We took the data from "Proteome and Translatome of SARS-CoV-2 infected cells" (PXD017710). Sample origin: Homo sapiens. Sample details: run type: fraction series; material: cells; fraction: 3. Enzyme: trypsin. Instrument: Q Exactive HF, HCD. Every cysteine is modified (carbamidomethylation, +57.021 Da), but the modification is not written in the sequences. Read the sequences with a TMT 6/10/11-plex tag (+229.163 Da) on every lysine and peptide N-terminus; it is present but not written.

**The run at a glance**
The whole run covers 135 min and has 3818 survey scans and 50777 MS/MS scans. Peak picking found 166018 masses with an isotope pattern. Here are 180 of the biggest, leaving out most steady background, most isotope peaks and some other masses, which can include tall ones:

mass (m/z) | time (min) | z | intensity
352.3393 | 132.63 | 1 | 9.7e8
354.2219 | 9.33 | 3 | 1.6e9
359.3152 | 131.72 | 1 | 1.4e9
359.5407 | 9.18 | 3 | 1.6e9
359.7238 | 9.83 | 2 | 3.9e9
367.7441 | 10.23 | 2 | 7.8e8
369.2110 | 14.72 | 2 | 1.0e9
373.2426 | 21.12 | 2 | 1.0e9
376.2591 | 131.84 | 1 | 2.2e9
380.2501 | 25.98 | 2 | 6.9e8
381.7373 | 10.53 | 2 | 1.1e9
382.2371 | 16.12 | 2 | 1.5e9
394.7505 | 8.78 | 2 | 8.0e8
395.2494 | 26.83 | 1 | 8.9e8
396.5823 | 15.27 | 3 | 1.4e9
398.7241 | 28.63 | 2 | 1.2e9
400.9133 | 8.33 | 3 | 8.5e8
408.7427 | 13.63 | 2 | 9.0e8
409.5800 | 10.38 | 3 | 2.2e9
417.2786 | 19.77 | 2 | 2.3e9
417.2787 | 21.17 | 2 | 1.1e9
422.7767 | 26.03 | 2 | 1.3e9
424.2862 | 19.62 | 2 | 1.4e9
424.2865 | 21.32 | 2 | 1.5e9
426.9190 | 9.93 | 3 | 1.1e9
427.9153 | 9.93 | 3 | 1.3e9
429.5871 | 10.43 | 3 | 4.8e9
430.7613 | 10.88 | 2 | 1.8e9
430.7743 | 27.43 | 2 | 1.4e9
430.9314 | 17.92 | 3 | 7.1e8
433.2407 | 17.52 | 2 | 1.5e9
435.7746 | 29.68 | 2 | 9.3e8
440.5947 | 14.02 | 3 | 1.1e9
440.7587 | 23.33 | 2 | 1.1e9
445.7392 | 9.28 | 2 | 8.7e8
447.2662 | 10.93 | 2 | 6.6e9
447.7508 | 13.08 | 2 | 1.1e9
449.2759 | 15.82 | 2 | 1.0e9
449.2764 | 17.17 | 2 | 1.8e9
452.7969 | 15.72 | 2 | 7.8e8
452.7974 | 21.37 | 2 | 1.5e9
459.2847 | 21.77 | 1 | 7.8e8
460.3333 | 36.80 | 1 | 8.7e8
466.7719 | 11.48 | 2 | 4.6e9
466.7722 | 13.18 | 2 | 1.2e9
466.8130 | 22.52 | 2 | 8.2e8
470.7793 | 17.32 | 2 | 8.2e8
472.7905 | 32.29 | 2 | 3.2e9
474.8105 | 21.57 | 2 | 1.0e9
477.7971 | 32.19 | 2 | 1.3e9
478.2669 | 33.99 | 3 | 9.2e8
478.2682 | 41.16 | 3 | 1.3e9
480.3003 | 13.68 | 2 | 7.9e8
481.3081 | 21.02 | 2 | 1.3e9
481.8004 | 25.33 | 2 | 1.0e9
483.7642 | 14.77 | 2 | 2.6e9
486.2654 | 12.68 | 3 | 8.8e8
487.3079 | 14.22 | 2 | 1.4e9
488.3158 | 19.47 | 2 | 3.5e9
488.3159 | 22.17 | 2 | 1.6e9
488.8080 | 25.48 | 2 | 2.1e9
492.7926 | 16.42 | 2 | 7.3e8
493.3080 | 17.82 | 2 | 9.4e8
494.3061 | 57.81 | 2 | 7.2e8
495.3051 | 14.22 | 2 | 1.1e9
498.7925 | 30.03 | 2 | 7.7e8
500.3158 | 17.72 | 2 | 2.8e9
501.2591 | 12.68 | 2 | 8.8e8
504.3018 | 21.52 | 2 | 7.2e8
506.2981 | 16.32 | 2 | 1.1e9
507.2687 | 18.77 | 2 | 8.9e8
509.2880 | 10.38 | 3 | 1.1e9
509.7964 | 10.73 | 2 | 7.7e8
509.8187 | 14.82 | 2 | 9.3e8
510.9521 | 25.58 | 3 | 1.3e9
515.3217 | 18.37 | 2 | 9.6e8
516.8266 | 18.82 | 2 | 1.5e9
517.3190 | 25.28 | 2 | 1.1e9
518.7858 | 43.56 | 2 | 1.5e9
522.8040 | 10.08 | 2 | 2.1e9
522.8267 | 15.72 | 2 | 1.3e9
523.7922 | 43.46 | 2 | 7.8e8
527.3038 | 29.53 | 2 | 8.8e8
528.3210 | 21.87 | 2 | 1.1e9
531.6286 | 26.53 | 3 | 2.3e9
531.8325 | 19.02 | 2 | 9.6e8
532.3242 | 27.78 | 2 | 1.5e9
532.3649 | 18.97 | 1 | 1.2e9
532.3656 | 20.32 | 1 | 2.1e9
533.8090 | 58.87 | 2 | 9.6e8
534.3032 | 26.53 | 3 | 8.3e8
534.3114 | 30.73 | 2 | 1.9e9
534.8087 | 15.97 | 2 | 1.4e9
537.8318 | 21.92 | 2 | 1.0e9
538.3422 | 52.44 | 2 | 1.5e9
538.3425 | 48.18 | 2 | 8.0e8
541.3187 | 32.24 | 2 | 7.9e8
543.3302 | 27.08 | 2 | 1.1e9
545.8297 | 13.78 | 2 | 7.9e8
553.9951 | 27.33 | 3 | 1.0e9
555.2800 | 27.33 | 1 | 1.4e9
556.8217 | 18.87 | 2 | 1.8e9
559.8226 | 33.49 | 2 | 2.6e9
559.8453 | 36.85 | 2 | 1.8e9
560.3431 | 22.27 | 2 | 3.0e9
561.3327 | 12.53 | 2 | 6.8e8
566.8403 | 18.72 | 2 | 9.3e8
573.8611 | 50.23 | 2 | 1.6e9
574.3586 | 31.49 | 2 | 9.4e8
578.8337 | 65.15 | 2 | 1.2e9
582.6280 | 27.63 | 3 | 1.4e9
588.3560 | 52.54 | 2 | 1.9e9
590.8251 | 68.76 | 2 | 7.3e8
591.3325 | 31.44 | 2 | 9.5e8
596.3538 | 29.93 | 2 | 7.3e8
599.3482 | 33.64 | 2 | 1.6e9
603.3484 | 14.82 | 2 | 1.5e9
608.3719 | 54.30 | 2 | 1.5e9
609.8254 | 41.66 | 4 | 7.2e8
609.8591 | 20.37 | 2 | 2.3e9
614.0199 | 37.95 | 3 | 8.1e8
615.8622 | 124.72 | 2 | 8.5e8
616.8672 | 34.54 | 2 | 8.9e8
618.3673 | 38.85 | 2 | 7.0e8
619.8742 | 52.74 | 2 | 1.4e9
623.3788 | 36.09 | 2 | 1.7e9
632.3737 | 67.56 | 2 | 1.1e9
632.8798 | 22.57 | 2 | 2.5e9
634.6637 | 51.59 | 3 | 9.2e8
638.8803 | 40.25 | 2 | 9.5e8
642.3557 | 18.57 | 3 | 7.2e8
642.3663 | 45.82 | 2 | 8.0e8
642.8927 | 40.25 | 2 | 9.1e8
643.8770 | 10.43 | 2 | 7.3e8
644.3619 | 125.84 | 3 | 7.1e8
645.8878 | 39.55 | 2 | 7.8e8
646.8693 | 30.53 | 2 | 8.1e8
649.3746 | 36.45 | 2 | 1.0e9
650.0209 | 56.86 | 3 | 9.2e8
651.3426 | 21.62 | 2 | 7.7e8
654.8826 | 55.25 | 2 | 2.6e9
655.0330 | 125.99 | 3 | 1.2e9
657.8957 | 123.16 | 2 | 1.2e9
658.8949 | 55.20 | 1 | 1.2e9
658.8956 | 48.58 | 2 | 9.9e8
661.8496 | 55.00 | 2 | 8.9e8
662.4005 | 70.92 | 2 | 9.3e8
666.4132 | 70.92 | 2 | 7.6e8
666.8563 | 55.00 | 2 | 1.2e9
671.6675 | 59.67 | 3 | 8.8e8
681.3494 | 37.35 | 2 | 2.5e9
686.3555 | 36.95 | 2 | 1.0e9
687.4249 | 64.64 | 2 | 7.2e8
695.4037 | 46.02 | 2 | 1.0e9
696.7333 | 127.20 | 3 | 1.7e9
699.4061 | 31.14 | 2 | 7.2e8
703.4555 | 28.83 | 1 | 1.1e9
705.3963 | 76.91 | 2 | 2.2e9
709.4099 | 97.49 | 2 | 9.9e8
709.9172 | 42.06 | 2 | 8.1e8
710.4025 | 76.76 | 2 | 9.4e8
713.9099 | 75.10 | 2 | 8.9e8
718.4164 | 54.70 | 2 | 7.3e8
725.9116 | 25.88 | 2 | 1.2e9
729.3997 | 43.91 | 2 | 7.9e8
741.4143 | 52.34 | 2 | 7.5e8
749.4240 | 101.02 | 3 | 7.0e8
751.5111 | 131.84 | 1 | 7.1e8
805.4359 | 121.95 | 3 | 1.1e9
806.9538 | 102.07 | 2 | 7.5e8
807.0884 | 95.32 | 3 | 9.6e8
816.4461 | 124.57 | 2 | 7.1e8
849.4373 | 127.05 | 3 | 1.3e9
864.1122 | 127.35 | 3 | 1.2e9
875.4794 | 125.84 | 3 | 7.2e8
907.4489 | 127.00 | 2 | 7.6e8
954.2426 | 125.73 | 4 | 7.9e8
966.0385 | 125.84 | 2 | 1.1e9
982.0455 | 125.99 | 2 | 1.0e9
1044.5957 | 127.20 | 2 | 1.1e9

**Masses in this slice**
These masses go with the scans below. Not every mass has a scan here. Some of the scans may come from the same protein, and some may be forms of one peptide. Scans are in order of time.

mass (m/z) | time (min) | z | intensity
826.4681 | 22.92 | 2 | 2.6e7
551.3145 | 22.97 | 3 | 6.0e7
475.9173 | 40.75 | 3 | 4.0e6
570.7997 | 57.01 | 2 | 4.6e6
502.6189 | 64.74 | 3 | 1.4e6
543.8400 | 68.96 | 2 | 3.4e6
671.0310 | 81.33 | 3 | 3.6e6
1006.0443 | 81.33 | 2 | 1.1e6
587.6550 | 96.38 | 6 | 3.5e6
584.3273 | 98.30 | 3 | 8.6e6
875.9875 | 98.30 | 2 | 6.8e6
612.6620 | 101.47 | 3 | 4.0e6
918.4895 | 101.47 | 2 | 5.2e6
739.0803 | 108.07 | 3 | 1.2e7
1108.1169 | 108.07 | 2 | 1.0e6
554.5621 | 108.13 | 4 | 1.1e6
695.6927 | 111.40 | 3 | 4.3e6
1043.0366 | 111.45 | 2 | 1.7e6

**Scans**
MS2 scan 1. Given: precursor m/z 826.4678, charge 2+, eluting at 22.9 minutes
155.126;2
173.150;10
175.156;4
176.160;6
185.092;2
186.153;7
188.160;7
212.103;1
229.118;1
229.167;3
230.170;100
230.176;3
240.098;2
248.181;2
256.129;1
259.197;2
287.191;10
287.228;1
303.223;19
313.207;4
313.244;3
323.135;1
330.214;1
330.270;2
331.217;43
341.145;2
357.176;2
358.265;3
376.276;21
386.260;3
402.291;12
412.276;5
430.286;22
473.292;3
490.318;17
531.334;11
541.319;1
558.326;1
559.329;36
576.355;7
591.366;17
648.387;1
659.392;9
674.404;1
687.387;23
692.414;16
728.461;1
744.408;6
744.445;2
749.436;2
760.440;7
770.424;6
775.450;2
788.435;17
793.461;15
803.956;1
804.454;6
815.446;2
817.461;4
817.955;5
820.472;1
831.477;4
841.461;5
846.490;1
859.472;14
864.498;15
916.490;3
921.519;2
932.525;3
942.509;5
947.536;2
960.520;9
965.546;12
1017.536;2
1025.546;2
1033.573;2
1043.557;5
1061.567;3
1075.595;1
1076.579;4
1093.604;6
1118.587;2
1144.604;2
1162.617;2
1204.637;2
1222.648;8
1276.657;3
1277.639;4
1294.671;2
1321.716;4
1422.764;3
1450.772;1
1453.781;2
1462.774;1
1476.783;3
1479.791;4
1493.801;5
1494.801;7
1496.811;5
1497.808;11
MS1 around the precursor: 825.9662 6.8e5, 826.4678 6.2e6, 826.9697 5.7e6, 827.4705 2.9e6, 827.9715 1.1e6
Candidate peptides:
#1 TVEQTATTTNK (0.99)
Protein: U2 small nuclear ribonucleoprotein B'' (SNRPB2, P08579)
Peak identities: 229.118 (int. VE) | 230.170 (tag ion) | 303.223 (a1) | 331.217 (b1) | 357.176 (int. VEQ) | 358.265 (y1-H2O) | 376.276 (y1) | 402.291 (a2) | 412.276 (b2-H2O) | 430.286 (b2) | 473.292 (y2-NH3) | 490.318 (y2) | 531.334 (a3) | 541.319 (b3-H2O) | 559.329 (b3) | 591.366 (y3) | 659.392 (a4) | 674.404 (y4-H2O) | 687.387 (b4) | 692.414 (y4) | 760.440 (a5) | 770.424 (b5-H2O) | 775.450 (y5-H2O) | 788.435 (b5) | 793.461 (y5) | 817.461 (precursor-H2O^2+) | 817.955 (precursor-NH3^2+) | 831.477 (a6) | 841.461 (b6-H2O) | 846.490 (y6-H2O) | 859.472 (b6) | 864.498 (y6) | 932.525 (a7) | 942.509 (b7-H2O) | 947.536 (y7-H2O) | 960.520 (b7) | 965.546 (y7) | 1033.573 (a8) | 1043.557 (b8-H2O) | 1061.567 (b8) | 1075.595 (y8-H2O) | 1076.579 (y8-NH3) | 1093.604 (y8) | 1144.604 (b9-H2O) | 1162.617 (b9) | 1204.637 (y9-H2O) | 1222.648 (y9) | 1276.657 (b10) | 1321.716 (y10)

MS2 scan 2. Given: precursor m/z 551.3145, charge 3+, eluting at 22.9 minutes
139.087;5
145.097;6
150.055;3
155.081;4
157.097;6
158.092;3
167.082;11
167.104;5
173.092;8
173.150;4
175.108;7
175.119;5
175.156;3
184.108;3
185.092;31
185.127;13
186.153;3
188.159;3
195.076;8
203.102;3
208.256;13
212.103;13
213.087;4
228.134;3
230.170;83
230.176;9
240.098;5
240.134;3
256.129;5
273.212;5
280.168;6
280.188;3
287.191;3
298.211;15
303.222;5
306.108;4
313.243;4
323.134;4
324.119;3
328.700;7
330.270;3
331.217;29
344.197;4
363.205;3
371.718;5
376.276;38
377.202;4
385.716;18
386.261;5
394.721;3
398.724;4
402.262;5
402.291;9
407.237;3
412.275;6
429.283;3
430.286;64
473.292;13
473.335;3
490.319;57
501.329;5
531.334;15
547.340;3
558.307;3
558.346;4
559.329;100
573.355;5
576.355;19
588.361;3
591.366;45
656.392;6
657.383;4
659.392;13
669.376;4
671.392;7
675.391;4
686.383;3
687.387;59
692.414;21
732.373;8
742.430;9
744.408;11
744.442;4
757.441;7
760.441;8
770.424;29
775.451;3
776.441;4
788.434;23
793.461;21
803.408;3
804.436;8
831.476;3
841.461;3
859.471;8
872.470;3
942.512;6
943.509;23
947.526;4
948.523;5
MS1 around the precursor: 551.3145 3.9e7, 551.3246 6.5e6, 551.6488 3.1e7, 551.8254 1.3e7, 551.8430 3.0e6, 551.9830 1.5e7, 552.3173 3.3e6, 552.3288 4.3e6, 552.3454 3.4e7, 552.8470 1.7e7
Same neutral mass as scan 1, at another charge and at about the same time. Shared peaks include that scan's b4, b5, b6, y1, y2, y3, y4 and y5.
Candidate peptides:
#1 TVEQTATTTNK (0.99)
Protein: U2 small nuclear ribonucleoprotein B'' (SNRPB2, P08579)
Peak identities: 145.097 (int. TA-CO) | 155.081 (int. TA-H2O) | 173.092 (int. TA) | 175.108 (int. TT-CO) | 185.092 (int. TT-H2O) | 203.102 (int. TT) | 230.170 (tag ion) | 303.222 (a1) | 331.217 (b1) | 376.276 (y1) | 402.291 (a2) | 412.275 (b2-H2O) | 430.286 (b2) | 473.292 (y2-NH3) | 490.319 (y2) | 531.334 (a3) | 559.329 (b3) | 573.355 (y3-H2O) | 591.366 (y3) | 659.392 (a4) | 669.376 (b4-H2O) | 675.391 (y4-NH3) | 687.387 (b4) | 692.414 (y4) | 760.441 (a5) | 770.424 (b5-H2O) | 775.451 (y5-H2O) | 776.441 (y5-NH3) | 788.434 (b5) | 793.461 (y5) | 831.476 (a6) | 841.461 (b6-H2O) | 859.471 (b6) | 942.512 (b7-H2O) | 948.523 (y7-NH3)

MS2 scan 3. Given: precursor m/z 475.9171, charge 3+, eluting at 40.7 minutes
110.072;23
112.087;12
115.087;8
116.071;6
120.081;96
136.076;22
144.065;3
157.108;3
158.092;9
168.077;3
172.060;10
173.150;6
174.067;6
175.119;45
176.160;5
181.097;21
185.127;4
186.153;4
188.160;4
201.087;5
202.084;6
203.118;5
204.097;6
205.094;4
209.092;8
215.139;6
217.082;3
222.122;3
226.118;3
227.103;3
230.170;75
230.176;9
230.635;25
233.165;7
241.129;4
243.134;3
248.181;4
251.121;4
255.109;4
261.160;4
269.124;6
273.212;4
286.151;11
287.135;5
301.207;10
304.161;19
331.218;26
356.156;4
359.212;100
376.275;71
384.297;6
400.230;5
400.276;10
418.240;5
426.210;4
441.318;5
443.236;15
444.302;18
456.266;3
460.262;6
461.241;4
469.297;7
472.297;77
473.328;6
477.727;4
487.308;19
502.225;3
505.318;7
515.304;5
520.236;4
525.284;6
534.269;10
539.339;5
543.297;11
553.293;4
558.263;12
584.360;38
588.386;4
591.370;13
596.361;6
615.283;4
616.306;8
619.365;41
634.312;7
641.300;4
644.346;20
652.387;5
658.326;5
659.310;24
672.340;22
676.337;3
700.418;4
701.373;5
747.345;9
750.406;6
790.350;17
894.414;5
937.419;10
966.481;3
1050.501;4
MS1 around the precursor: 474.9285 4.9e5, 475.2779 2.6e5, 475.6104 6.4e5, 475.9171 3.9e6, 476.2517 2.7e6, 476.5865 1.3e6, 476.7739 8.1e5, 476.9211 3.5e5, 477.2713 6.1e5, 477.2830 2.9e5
Candidate peptides:
#1 ELFMTDRER (0.99)
Protein: Harmonin (USH1C, Q9Y6N9)
Peak identities: 112.087 (Imm-R-NH3) | 120.081 (Imm-F) | 157.108 (y1-H2O) | 158.092 (y1-NH3) | 175.119 (y1) | 217.082 (int. TD) | 222.122 (y3-NH3^2+) | 230.170 (tag ion) | 230.635 (y3^2+) | 233.165 (int. LF-CO) | 261.160 (int. LF) | 286.151 (y2-H2O) | 287.135 (y2-NH3) | 304.161 (y2) | 331.218 (a1) | 359.212 (b1) | 443.236 (y3-NH3) | 444.302 (a2) | 460.262 (y3) | 472.297 (b2) | 477.727 (y7^2+) | 502.225 (int. TDRE) | 534.269 (y8^2+) | 558.263 (y4-NH3) | 591.370 (a3) | 619.365 (b3) | 658.326 (y5-H2O) | 659.310 (y5-NH3) | 676.337 (y5) | 750.406 (b4) | 790.350 (y6-NH3) | 937.419 (y7-NH3) | 966.481 (b6) | 1050.501 (y8-NH3)

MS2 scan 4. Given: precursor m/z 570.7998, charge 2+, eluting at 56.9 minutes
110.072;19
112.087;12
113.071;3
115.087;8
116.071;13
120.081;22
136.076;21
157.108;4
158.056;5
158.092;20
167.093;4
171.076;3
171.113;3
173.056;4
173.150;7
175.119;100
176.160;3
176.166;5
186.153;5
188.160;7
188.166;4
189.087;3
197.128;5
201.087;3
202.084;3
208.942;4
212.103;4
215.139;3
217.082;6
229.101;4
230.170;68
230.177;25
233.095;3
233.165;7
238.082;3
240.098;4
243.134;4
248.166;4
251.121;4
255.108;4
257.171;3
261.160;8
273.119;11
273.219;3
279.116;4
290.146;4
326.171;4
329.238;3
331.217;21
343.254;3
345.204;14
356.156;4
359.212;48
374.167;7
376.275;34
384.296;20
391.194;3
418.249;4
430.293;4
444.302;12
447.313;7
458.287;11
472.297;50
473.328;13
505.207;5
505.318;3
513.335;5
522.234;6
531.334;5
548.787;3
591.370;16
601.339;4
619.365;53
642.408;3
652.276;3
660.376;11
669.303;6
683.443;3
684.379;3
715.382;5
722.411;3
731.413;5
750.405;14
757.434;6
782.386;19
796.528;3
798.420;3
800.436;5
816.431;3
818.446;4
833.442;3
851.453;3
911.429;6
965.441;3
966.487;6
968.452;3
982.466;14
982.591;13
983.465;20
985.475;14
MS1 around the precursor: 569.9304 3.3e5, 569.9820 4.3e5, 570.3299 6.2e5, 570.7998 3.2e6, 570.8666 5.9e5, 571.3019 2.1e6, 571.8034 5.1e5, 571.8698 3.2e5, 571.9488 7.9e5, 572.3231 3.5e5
Relative to scan 3, the neutral mass is about 285.14 Da lighter. The peaks in common include that scan's b1, b2, b3, b4, b6 and y1. Moved by the same mass: scan 3's y5 to 391.194 (y3 here).
Candidate peptides:
#1 ELFMTDR (0.99)
Protein: Harmonin (USH1C, Q9Y6N9)
Peak identities: 112.087 (Imm-R-NH3) | 120.081 (Imm-F) | 157.108 (y1-H2O) | 158.092 (y1-NH3) | 175.119 (y1) | 189.087 (int. TD-CO) | 217.082 (int. TD) | 230.170 (tag ion) | 233.095 (int. MT) | 233.165 (int. LF-CO) | 251.121 (int. FM-CO) | 261.160 (int. LF) | 273.119 (y2-NH3) | 279.116 (int. FM) | 290.146 (y2) | 331.217 (a1) | 359.212 (b1) | 374.167 (y3-NH3) | 391.194 (y3) | 444.302 (a2) | 472.297 (b2) | 505.207 (y4-NH3) | 522.234 (y4) | 591.370 (a3) | 619.365 (b3) | 652.276 (y5-NH3) | 669.303 (y5) | 722.411 (a4) | 750.405 (b4) | 782.386 (y6) | 833.442 (b5-H2O) | 851.453 (b5) | 966.487 (b6)

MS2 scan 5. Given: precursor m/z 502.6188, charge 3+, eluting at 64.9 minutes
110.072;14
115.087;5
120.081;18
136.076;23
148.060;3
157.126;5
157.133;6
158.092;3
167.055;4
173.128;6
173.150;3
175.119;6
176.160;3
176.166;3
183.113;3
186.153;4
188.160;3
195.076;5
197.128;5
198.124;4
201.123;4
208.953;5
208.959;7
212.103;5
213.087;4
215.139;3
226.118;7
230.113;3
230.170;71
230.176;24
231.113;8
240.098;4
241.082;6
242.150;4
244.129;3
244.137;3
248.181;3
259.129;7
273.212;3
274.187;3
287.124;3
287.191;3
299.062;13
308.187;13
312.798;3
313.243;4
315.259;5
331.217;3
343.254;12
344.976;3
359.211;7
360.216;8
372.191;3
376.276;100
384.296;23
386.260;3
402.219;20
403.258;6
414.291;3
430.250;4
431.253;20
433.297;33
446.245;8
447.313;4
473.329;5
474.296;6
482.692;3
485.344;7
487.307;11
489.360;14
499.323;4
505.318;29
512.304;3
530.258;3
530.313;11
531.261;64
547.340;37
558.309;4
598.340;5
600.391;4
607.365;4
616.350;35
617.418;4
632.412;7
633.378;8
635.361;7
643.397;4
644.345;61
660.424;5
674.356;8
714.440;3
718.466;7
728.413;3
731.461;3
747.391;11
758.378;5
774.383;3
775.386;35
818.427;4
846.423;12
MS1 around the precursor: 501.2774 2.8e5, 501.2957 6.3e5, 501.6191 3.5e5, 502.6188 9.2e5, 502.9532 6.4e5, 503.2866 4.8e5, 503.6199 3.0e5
Candidate peptides:
#1 GDEIMAINGK (0.99)
Protein: Harmonin (USH1C, Q9Y6N9)
Peak identities: 230.170 (tag ion) | 287.191 (b1) | 376.276 (y1) | 402.219 (b2) | 433.297 (y2) | 530.313 (y3-NH3) | 531.261 (b3) | 547.340 (y3) | 616.350 (a4) | 643.397 (y4-NH3) | 644.345 (b4) | 660.424 (y4) | 714.440 (y5-NH3) | 731.461 (y5) | 747.391 (a5) | 775.386 (b5) | 818.427 (a6) | 846.423 (b6)

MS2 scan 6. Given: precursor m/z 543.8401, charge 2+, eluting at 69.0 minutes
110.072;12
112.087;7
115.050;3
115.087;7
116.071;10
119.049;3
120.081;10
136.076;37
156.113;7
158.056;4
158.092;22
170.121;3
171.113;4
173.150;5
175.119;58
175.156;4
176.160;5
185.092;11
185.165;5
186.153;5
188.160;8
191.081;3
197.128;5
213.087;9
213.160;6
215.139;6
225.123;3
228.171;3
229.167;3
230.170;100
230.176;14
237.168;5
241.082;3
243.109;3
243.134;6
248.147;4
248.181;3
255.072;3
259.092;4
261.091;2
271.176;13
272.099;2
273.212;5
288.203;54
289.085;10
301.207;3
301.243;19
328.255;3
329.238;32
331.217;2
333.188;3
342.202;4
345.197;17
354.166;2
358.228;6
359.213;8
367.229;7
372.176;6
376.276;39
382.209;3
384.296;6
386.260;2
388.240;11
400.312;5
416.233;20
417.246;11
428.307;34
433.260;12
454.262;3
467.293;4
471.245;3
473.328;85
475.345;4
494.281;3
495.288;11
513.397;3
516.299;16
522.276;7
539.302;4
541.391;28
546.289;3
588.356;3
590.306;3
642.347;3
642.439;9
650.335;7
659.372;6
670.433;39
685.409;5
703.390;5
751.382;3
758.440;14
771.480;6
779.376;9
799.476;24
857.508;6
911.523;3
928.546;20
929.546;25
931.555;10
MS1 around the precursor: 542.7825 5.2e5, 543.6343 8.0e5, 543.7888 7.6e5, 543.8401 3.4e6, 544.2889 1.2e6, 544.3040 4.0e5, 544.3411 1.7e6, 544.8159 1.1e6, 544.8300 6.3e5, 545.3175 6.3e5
Candidate peptides:
#1 VVLEELR (0.50)
#2 VVLELER (0.20)
These differ by one swap of neighbours.
Peak identities under the best match: 112.087 (Imm-R-NH3) | 158.092 (y1-NH3) | 175.119 (y1) | 230.170 (tag ion) | 271.176 (y2-NH3) | 288.203 (y2) | 301.243 (a1) | 329.238 (b1) | 342.202 (int. VLE) | 354.166 (int. LEE-H2O) | 372.176 (int. LEE) | 400.312 (a2) | 417.246 (y3) | 428.307 (b2) | 471.245 (int. VLEE) | 513.397 (a3) | 541.391 (b3) | 546.289 (y4) | 642.347 (y5-NH3) | 642.439 (a4) | 659.372 (y5) | 670.433 (b4) | 758.440 (y6) | 771.480 (a5) | 799.476 (b5)

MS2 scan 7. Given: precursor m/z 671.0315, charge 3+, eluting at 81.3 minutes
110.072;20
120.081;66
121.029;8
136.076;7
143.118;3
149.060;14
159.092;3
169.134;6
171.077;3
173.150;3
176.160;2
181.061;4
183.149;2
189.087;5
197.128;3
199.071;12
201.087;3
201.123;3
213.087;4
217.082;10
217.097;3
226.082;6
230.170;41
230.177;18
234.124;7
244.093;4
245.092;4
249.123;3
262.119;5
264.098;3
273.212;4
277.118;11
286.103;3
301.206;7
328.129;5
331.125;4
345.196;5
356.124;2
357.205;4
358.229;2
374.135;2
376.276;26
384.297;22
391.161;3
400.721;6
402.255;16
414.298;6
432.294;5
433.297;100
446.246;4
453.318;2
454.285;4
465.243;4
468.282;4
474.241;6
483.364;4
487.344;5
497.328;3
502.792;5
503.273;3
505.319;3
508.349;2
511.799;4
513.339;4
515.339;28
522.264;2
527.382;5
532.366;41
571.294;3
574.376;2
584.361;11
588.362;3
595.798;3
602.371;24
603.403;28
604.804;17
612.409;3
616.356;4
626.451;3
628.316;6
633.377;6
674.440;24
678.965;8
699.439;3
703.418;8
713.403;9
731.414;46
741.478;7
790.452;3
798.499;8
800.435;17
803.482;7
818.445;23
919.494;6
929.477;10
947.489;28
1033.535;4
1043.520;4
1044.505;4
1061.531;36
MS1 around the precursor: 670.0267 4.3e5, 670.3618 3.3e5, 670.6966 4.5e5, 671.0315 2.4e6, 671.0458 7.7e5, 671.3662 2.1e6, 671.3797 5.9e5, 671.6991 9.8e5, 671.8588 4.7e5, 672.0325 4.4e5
Candidate peptides:
#1 ATLSESENFEAAVGK (0.99)
Protein: N-acylethanolamine-hydrolyzing acid amidase (NAAA, Q02083)
Peak identities: 120.081 (Imm-F) | 189.087 (int. SE-CO) | 199.071 (int. SE-H2O) | 201.087 (int. EA) | 201.123 (int. LS) | 217.082 (int. SE) | 226.082 (int. EN-H2O) | 230.170 (tag ion) | 234.124 (int. NF-CO) | 244.093 (int. EN) | 249.123 (int. FE-CO) | 262.119 (int. NF) | 273.212 (a1) | 277.118 (int. FE) | 301.206 (b1) | 331.125 (int. SEN) | 376.276 (y1) | 391.161 (int. ENF) | 402.255 (b2) | 433.297 (y2) | 487.344 (a3) | 497.328 (b3-H2O) | 515.339 (b3) | 532.366 (y3) | 574.376 (a4) | 584.361 (b4-H2O) | 602.371 (b4) | 603.403 (y4) | 674.440 (y5) | 703.418 (a5) | 713.403 (b5-H2O) | 731.414 (b5) | 790.452 (a6) | 800.435 (b6-H2O) | 803.482 (y6) | 818.445 (b6) | 919.494 (a7) | 929.477 (b7-H2O) | 947.489 (b7) | 1033.535 (a8) | 1043.520 (b8-H2O) | 1044.505 (b8-NH3) | 1061.531 (b8)

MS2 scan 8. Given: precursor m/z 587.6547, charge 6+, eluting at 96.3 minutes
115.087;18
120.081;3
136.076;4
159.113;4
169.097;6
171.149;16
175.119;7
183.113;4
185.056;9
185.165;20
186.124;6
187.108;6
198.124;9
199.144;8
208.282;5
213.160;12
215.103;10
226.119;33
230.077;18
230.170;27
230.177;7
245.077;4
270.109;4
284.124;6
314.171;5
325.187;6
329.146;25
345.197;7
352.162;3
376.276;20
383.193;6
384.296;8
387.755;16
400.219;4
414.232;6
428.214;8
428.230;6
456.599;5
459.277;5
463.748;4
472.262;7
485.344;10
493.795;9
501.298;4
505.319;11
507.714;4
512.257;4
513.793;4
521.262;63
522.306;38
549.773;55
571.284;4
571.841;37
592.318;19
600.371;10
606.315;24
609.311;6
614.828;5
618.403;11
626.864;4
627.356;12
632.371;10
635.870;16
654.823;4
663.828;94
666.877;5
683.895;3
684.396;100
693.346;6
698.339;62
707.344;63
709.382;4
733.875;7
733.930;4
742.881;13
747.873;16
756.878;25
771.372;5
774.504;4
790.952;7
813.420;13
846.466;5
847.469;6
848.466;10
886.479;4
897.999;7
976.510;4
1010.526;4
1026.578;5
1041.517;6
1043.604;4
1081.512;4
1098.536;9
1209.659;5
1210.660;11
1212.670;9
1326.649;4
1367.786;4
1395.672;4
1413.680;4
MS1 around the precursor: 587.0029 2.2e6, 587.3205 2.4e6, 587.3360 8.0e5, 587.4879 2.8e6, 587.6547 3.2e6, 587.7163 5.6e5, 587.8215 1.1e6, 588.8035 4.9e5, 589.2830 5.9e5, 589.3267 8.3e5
Candidate peptides:
#1 DRPQEADGIDSVIVVDNVPQVGPDRLEK at M+2 (0.99)
Protein: Eukaryotic translation initiation factor 3 subunit B (EIF3B, P55884)
Peak identities: 159.113 (int. SV-CO) | 169.097 (int. SV-H2O) | 171.149 (int. VV-CO) | 185.165 (int. VI-CO) | 187.108 (int. SV) | 198.124 (int. PQ-CO) | 199.144 (int. VV) | 213.160 (int. VI) | 215.103 (int. VD) | 226.119 (int. PQ) | 230.077 (int. DN) | 230.170 (tag ion) | 270.109 (int. GPD) | 314.171 (int. VVD) | 325.187 (int. VPQ) | 329.146 (int. QEA) | 345.197 (b1) | 376.276 (y1) | 387.755 (y4^2+) | 428.214 (int. VVDN) | 428.230 (b5^2+) | 456.599 (y10^3+) | 463.748 (b6^2+) | 493.795 (y6^2+) | 501.298 (b2) | 505.319 (y2) | 512.257 (b7-H2O^2+) | 513.793 (y7-NH3^2+) | 521.262 (b7^2+) | 522.306 (y7^2+) | 549.773 (b8^2+) | 571.841 (y8^2+) | 606.315 (b9^2+) | 618.403 (y3) | 626.864 (y9-H2O^2+) | 627.356 (y9-NH3^2+) | 635.870 (y9^2+) | 654.823 (b10-H2O^2+) | 663.828 (b10^2+) | 684.396 (y10^2+) | 698.339 (b11-H2O^2+) | 707.344 (b11^2+) | 709.382 (b4-NH3) | 733.930 (y11^2+) | 747.873 (b12-H2O^2+) | 756.878 (b12^2+) | 774.504 (y4) | 790.952 (y12^2+) | 813.420 (b13^2+) | 848.466 (y13^2+) | 897.999 (y14^2+) | 1026.578 (y7-NH3) | 1041.517 (b7) | 1043.604 (y7) | 1081.512 (b8-NH3) | 1098.536 (b8) | 1326.649 (b10) | 1367.786 (y10) | 1395.672 (b11-H2O) | 1413.680 (b11)

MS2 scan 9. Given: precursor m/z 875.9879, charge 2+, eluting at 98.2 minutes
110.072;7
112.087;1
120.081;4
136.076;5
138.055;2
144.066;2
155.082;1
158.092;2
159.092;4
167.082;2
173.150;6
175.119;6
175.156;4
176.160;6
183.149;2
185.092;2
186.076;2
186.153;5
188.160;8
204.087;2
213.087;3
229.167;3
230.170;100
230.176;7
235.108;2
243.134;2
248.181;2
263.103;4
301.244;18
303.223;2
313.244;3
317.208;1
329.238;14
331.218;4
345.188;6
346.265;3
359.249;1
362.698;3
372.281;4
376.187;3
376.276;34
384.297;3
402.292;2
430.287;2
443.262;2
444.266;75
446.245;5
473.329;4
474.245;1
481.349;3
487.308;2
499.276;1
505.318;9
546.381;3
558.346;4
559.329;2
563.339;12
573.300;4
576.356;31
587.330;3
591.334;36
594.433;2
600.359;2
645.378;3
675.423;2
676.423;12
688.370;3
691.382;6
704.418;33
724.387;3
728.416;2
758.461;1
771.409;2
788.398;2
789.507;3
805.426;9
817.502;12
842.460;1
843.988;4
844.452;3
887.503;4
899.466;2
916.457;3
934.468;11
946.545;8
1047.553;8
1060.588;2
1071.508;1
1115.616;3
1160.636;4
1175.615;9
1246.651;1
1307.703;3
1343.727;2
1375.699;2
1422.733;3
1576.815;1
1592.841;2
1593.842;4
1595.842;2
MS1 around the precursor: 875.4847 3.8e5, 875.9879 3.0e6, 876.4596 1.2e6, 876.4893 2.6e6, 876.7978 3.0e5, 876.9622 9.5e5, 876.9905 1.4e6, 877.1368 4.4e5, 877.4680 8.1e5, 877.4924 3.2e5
Candidate peptides:
#1 VDFLIENDAEK (0.99)
Protein: Harmonin (USH1C, Q9Y6N9)
Peak identities: 120.081 (Imm-F) | 230.170 (tag ion) | 235.108 (int. DF-CO) | 243.134 (int. IE) | 263.103 (int. DF) | 301.244 (a1) | 329.238 (b1) | 359.249 (y1-NH3) | 376.187 (int. DFL) | 376.276 (y1) | 444.266 (b2) | 487.308 (y2-H2O) | 505.318 (y2) | 558.346 (y3-H2O) | 559.329 (y3-NH3) | 563.339 (a3) | 576.356 (y3) | 591.334 (b3) | 676.423 (a4) | 691.382 (y4) | 704.418 (b4) | 788.398 (y5-NH3) | 789.507 (a5) | 805.426 (y5) | 817.502 (b5) | 916.457 (y6-H2O) | 934.468 (y6) | 946.545 (b6) | 1047.553 (y7) | 1060.588 (b7) | 1160.636 (y8) | 1175.615 (b8) | 1246.651 (b9) | 1307.703 (y9) | 1375.699 (b10) | 1422.733 (y10)

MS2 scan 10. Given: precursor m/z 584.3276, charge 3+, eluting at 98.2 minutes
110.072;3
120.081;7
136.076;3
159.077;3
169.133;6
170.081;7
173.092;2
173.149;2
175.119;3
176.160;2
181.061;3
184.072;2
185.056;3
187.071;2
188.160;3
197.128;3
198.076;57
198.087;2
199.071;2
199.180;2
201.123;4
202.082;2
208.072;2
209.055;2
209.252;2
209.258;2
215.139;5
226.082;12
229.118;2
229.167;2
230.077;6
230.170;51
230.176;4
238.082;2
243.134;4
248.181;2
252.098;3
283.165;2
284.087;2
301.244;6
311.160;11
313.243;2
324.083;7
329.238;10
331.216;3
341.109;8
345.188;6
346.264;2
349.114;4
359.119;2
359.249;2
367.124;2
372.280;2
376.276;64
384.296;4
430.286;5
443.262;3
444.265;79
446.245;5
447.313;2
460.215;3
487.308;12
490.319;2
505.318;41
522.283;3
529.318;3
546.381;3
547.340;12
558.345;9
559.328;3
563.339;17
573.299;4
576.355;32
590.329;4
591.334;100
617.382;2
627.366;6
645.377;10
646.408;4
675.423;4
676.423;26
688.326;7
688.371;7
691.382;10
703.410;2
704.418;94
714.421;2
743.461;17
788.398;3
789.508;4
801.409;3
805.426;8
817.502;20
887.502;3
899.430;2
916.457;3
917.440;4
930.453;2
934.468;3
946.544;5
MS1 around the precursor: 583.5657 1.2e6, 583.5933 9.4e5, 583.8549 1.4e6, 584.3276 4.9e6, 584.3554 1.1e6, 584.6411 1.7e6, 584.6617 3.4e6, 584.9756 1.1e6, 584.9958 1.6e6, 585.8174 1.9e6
Same neutral mass as scan 9, in a different charge state and at about the same time. Recurring here: that scan's b5, b6, y1, y2, y3, y4, y5 and y6.
Candidate peptides:
#1 VDFLIENDAEK (0.99)
Protein: Harmonin (USH1C, Q9Y6N9)
Peak identities: 120.081 (Imm-F) | 159.077 (int. DA-CO) | 187.071 (int. DA) | 202.082 (int. ND-CO) | 215.139 (int. IE-CO) | 230.077 (int. ND) | 230.170 (tag ion) | 243.134 (int. IE) | 301.244 (a1) | 329.238 (b1) | 341.109 (int. END-H2O) | 359.119 (int. END) | 359.249 (y1-NH3) | 376.276 (y1) | 444.265 (b2) | 487.308 (y2-H2O) | 505.318 (y2) | 558.345 (y3-H2O) | 559.328 (y3-NH3) | 563.339 (a3) | 576.355 (y3) | 591.334 (b3) | 676.423 (a4) | 691.382 (y4) | 704.418 (b4) | 788.398 (y5-NH3) | 789.508 (a5) | 805.426 (y5) | 817.502 (b5) | 916.457 (y6-H2O) | 917.440 (y6-NH3) | 934.468 (y6) | 946.544 (b6)

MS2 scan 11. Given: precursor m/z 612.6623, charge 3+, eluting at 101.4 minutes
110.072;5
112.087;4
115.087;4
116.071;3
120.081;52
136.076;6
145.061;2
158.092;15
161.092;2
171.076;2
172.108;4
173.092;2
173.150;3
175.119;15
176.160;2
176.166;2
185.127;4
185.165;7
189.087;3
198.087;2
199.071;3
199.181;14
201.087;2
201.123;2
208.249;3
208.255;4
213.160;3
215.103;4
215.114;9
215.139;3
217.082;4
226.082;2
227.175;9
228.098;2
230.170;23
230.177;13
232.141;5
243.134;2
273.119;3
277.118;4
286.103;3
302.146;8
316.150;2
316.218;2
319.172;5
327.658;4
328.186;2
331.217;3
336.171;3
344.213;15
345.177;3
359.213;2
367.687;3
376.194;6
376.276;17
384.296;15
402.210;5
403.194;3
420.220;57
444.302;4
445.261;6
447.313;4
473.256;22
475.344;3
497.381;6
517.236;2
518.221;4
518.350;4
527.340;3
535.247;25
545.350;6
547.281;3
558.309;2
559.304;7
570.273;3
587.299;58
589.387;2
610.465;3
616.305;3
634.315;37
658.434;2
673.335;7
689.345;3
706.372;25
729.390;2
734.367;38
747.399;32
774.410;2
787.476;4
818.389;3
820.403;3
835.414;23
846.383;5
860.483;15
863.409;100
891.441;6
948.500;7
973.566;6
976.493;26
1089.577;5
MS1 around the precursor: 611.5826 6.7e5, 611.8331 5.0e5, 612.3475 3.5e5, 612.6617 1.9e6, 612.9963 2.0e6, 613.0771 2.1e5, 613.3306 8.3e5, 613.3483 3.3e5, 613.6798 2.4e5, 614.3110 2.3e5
Candidate peptides:
#1 NENFEIIIVDTSGR (0.99)
Protein: Signal recognition particle subunit SRP54 (SRP54, P61011)
Peak identities: 112.087 (Imm-R-NH3) | 120.081 (Imm-F) | 145.061 (int. SG) | 158.092 (y1-NH3) | 161.092 (int. TS-CO) | 171.076 (int. TS-H2O) | 175.119 (y1) | 185.165 (int. IV-CO) | 189.087 (int. TS) | 199.071 (int. DT-H2O) | 199.181 (int. II-CO) | 213.160 (int. IV) | 215.103 (int. VD) | 215.114 (y2-NH3) | 215.139 (int. EI-CO) | 217.082 (int. DT) | 227.175 (int. II) | 230.170 (tag ion) | 232.141 (y2) | 243.134 (int. EI) | 277.118 (int. FE) | 302.146 (y3-NH3) | 316.150 (int. VDT) | 316.218 (a1) | 319.172 (y3) | 328.186 (int. IVD) | 344.213 (b1) | 402.210 (y4-H2O) | 403.194 (y4-NH3) | 420.220 (y4) | 445.261 (a2) | 473.256 (b2) | 517.236 (y5-H2O) | 518.221 (y5-NH3) | 535.247 (y5) | 559.304 (a3) | 570.273 (b3-NH3) | 587.299 (b3) | 616.305 (y6-H2O) | 634.315 (y6) | 706.372 (a4) | 729.390 (y7-H2O) | 734.367 (b4) | 747.399 (y7) | 835.414 (a5) | 846.383 (b5-NH3) | 860.483 (y8) | 863.409 (b5) | 948.500 (a6) | 973.566 (y9) | 976.493 (b6) | 1089.577 (b7)

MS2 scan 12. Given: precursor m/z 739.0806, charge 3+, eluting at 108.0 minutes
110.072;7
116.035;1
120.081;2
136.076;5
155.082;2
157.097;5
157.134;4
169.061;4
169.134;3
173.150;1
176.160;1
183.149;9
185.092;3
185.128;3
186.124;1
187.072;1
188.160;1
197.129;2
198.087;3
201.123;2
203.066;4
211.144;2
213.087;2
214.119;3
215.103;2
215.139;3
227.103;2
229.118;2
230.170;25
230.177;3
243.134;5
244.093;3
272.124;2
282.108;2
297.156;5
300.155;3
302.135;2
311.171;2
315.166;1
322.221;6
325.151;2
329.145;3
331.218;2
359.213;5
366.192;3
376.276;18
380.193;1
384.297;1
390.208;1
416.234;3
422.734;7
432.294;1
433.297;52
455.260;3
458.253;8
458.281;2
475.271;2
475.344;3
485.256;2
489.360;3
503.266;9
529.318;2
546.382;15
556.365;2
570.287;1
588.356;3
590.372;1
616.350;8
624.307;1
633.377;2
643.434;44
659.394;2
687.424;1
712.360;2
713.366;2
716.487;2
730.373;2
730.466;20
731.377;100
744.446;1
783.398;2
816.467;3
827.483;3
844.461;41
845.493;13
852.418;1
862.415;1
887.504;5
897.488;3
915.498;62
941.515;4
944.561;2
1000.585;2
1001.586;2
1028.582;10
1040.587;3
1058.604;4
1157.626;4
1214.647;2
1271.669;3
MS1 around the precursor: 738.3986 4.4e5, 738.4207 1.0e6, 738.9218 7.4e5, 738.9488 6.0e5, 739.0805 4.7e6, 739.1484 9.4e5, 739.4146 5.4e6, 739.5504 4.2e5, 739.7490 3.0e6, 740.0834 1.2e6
Candidate peptides:
#1 EGSLDLALEGGVDSPIGK (0.99)
Protein: Harmonin (USH1C, Q9Y6N9)
Peak identities: 157.097 (int. GV) | 157.134 (int. LA-CO) | 169.061 (int. EG-H2O) | 183.149 (int. PI-CO) | 185.092 (int. SP) | 185.128 (int. LA) | 187.072 (int. EG) | 201.123 (int. SL) | 203.066 (int. DS) | 211.144 (int. PI) | 214.119 (int. GGV) | 215.103 (int. VD) | 215.139 (int. LE-CO) | 229.118 (int. LD) | 230.170 (tag ion) | 243.134 (int. LE) | 244.093 (int. EGG) | 272.124 (int. GVD) | 300.155 (int. DLA) | 302.135 (int. VDS) | 322.221 (y4^2+) | 329.145 (int. GGVD) | 331.218 (a1) | 359.213 (b1) | 376.276 (y1) | 416.234 (b2) | 433.297 (y2) | 475.271 (a3) | 485.256 (b3-H2O) | 503.266 (b3) | 546.382 (y3) | 588.356 (a4) | 616.350 (b4) | 643.434 (y4) | 713.366 (b5-H2O) | 730.466 (y5) | 731.377 (b5) | 816.467 (a6) | 827.483 (y6-H2O) | 844.461 (b6) | 845.493 (y6) | 887.504 (a7) | 897.488 (b7-H2O) | 915.498 (b7) | 944.561 (y7) | 1000.585 (a8) | 1001.586 (y8) | 1028.582 (b8) | 1040.587 (y9-H2O) | 1058.604 (y9) | 1157.626 (b9) | 1214.647 (b10) | 1271.669 (b11)

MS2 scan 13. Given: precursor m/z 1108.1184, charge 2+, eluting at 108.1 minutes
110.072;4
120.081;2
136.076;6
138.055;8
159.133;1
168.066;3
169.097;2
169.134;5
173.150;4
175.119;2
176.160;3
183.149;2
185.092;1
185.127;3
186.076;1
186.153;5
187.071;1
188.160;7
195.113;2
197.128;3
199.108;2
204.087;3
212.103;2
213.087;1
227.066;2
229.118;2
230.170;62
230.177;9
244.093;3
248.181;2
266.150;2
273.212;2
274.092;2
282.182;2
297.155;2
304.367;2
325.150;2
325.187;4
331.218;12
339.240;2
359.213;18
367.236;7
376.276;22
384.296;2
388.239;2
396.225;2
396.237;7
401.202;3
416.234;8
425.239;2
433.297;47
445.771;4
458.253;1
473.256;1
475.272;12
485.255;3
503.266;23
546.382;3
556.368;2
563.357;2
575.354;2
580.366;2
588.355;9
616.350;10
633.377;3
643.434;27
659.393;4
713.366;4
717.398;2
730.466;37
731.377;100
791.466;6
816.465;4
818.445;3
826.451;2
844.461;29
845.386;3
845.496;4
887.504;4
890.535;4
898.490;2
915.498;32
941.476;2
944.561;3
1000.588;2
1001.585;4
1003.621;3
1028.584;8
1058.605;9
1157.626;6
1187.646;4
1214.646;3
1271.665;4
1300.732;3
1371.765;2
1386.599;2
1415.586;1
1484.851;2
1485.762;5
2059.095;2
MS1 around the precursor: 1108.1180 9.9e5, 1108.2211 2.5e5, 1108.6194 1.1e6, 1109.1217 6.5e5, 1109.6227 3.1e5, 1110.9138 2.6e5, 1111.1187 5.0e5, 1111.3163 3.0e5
The same neutral mass as scan 12, in a different charge state and at about the same time. Recurring here: scan 12's y2, y3, y4, y5, y6, y7, y8 and y9.
Candidate peptides:
#1 EGSLDLALEGGVDSPIGK (0.99)
Protein: Harmonin (USH1C, Q9Y6N9)
Peak identities: 185.092 (int. SP) | 185.127 (int. LA) | 187.071 (int. EG) | 229.118 (int. LD) | 230.170 (tag ion) | 244.093 (int. EGG) | 331.218 (a1) | 359.213 (b1) | 376.276 (y1) | 388.239 (a2) | 416.234 (b2) | 433.297 (y2) | 475.272 (a3) | 485.255 (b3-H2O) | 503.266 (b3) | 546.382 (y3) | 588.355 (a4) | 616.350 (b4) | 643.434 (y4) | 713.366 (b5-H2O) | 730.466 (y5) | 731.377 (b5) | 816.465 (a6) | 826.451 (b6-H2O) | 844.461 (b6) | 845.496 (y6) | 887.504 (a7) | 915.498 (b7) | 944.561 (y7) | 1000.588 (a8) | 1001.585 (y8) | 1028.584 (b8) | 1058.605 (y9) | 1157.626 (b9) | 1187.646 (y10) | 1214.646 (b10) | 1271.665 (b11) | 1300.732 (y11) | 1371.765 (y12) | 1484.851 (y13) | 1485.762 (b13)

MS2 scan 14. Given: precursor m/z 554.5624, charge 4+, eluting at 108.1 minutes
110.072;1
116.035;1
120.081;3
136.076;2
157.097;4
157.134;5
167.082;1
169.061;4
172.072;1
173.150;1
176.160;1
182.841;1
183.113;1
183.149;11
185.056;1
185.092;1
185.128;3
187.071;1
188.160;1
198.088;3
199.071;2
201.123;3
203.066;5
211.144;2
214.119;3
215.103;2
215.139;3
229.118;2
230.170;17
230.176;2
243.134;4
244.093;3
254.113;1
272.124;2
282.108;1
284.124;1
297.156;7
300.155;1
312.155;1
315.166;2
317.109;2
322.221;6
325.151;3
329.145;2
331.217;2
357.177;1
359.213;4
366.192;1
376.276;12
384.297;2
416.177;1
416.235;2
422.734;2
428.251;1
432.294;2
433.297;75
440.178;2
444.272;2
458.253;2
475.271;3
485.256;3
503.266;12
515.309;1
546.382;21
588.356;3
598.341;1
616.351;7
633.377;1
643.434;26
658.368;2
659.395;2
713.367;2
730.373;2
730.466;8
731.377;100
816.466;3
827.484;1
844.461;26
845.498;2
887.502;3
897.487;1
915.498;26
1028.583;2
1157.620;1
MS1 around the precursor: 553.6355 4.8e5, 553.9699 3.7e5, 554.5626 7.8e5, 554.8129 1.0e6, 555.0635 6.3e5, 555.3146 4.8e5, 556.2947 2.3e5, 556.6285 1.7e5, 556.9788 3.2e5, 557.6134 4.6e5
Same neutral mass as scan 12, at another charge and at about the same time. The peaks in common include scan 12's b9, y1, y2, y3, y4, y4^2+, y5 and y6.
Candidate peptides:
#1 EGSLDLALEGGVDSPIGK (0.99)
Protein: Harmonin (USH1C, Q9Y6N9)
Peak identities: 157.097 (int. GV) | 157.134 (int. LA-CO) | 167.082 (int. SP-H2O) | 169.061 (int. EG-H2O) | 183.113 (int. SL-H2O) | 183.149 (int. PI-CO) | 185.056 (int. DS-H2O) | 185.092 (int. SP) | 185.128 (int. LA) | 187.071 (int. EG) | 201.123 (int. SL) | 203.066 (int. DS) | 211.144 (int. PI) | 214.119 (int. GGV) | 215.103 (int. VD) | 215.139 (int. LE-CO) | 229.118 (int. LD) | 230.170 (tag ion) | 243.134 (int. LE) | 244.093 (int. EGG) | 272.124 (int. GVD) | 300.155 (int. DLA) | 322.221 (y4^2+) | 329.145 (int. GGVD) | 331.217 (a1) | 357.177 (int. LEGG) | 359.213 (b1) | 376.276 (y1) | 416.235 (b2) | 433.297 (y2) | 475.271 (a3) | 485.256 (b3-H2O) | 503.266 (b3) | 546.382 (y3) | 588.356 (a4) | 598.341 (b4-H2O) | 616.351 (b4) | 643.434 (y4) | 713.367 (b5-H2O) | 730.466 (y5) | 731.377 (b5) | 816.466 (a6) | 827.484 (y6-H2O) | 844.461 (b6) | 845.498 (y6) | 887.502 (a7) | 897.487 (b7-H2O) | 915.498 (b7) | 1028.583 (b8) | 1157.620 (b9)

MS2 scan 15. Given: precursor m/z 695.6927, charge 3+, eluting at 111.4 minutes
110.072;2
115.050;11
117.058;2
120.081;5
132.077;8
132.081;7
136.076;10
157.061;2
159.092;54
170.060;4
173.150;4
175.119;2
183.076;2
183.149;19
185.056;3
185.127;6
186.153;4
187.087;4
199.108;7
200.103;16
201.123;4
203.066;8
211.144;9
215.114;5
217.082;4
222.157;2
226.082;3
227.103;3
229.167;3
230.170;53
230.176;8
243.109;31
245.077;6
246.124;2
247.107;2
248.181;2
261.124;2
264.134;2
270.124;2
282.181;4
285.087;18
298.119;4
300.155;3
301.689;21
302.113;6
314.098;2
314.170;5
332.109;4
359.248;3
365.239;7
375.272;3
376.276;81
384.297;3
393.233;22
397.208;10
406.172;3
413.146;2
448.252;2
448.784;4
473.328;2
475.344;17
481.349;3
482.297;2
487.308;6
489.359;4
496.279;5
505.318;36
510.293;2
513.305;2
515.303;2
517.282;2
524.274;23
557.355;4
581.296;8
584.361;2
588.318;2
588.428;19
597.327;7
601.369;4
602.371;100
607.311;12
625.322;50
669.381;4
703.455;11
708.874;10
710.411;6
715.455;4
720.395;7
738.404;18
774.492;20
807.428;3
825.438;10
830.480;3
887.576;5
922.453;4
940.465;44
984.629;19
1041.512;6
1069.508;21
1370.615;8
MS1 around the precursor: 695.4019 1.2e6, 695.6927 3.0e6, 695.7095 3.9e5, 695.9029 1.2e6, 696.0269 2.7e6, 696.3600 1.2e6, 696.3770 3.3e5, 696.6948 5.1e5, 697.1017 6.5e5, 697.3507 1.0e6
Candidate peptides:
#1 YMTISDEWDIPEK (0.99)
Protein: Eukaryotic translation initiation factor 3 subunit B (EIF3B, P55884)
Peak identities: 136.076 (Imm-Y) | 159.092 (Imm-W) | 183.149 (int. IP-CO) | 185.056 (int. SD-H2O) | 199.108 (int. PE-CO) | 201.123 (int. IS) | 203.066 (int. SD) | 211.144 (int. IP) | 217.082 (int. DE-CO) | 227.103 (int. PE) | 230.170 (tag ion) | 245.077 (int. DE) | 301.689 (y3^2+) | 302.113 (int. WD) | 314.098 (int. SDE-H2O) | 332.109 (int. SDE) | 359.248 (y1-NH3) | 365.239 (a1) | 376.276 (y1) | 393.233 (b1) | 487.308 (y2-H2O) | 496.279 (a2) | 505.318 (y2) | 524.274 (b2) | 584.361 (y3-H2O) | 597.327 (a3) | 602.371 (y3) | 607.311 (b3-H2O) | 625.322 (b3) | 710.411 (a4) | 715.455 (y4) | 720.395 (b4-H2O) | 738.404 (b4) | 807.428 (b5-H2O) | 825.438 (b5) | 830.480 (y5) | 922.453 (b6-H2O) | 940.465 (b6) | 1041.512 (a7) | 1069.508 (b7) | 1370.615 (b9)

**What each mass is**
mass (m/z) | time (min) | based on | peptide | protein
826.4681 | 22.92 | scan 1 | TVEQTATTTNK | SNRPB2
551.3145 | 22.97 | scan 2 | TVEQTATTTNK | SNRPB2
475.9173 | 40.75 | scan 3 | ELFMTDRER | USH1C
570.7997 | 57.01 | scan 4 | ELFMTDR | USH1C
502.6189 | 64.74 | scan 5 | GDEIMAINGK | USH1C
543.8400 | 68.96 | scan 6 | VVLEELR (uncertain) | -
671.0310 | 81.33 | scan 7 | ATLSESENFEAAVGK | NAAA
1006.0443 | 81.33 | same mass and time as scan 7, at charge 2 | ATLSESENFEAAVGK | NAAA
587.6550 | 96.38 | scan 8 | DRPQEADGIDSVIVVDNVPQVGPDRLEK at M+2 | EIF3B
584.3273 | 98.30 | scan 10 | VDFLIENDAEK | USH1C
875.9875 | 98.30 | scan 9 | VDFLIENDAEK | USH1C
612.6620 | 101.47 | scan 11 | NENFEIIIVDTSGR | SRP54
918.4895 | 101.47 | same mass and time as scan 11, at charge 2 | NENFEIIIVDTSGR | SRP54
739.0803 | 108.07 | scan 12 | EGSLDLALEGGVDSPIGK | USH1C
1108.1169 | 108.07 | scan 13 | EGSLDLALEGGVDSPIGK | USH1C
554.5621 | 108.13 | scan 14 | EGSLDLALEGGVDSPIGK | USH1C
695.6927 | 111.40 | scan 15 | YMTISDEWDIPEK | EIF3B
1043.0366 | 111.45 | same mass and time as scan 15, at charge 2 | YMTISDEWDIPEK | EIF3B

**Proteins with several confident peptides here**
- Scans 3, 4, 5, 9, 10, 12, 13 and 14: 5 peptides of Harmonin (USH1C, Q9Y6N9). These scans cover residues 13-23, 295-303, 461-478 and 499-508 of its 552 residues.
- Scans 8 and 15: 2 peptides of Eukaryotic translation initiation factor 3 subunit B (EIF3B, P55884). These scans cover residues 175-202 and 272-284 of its 814 residues.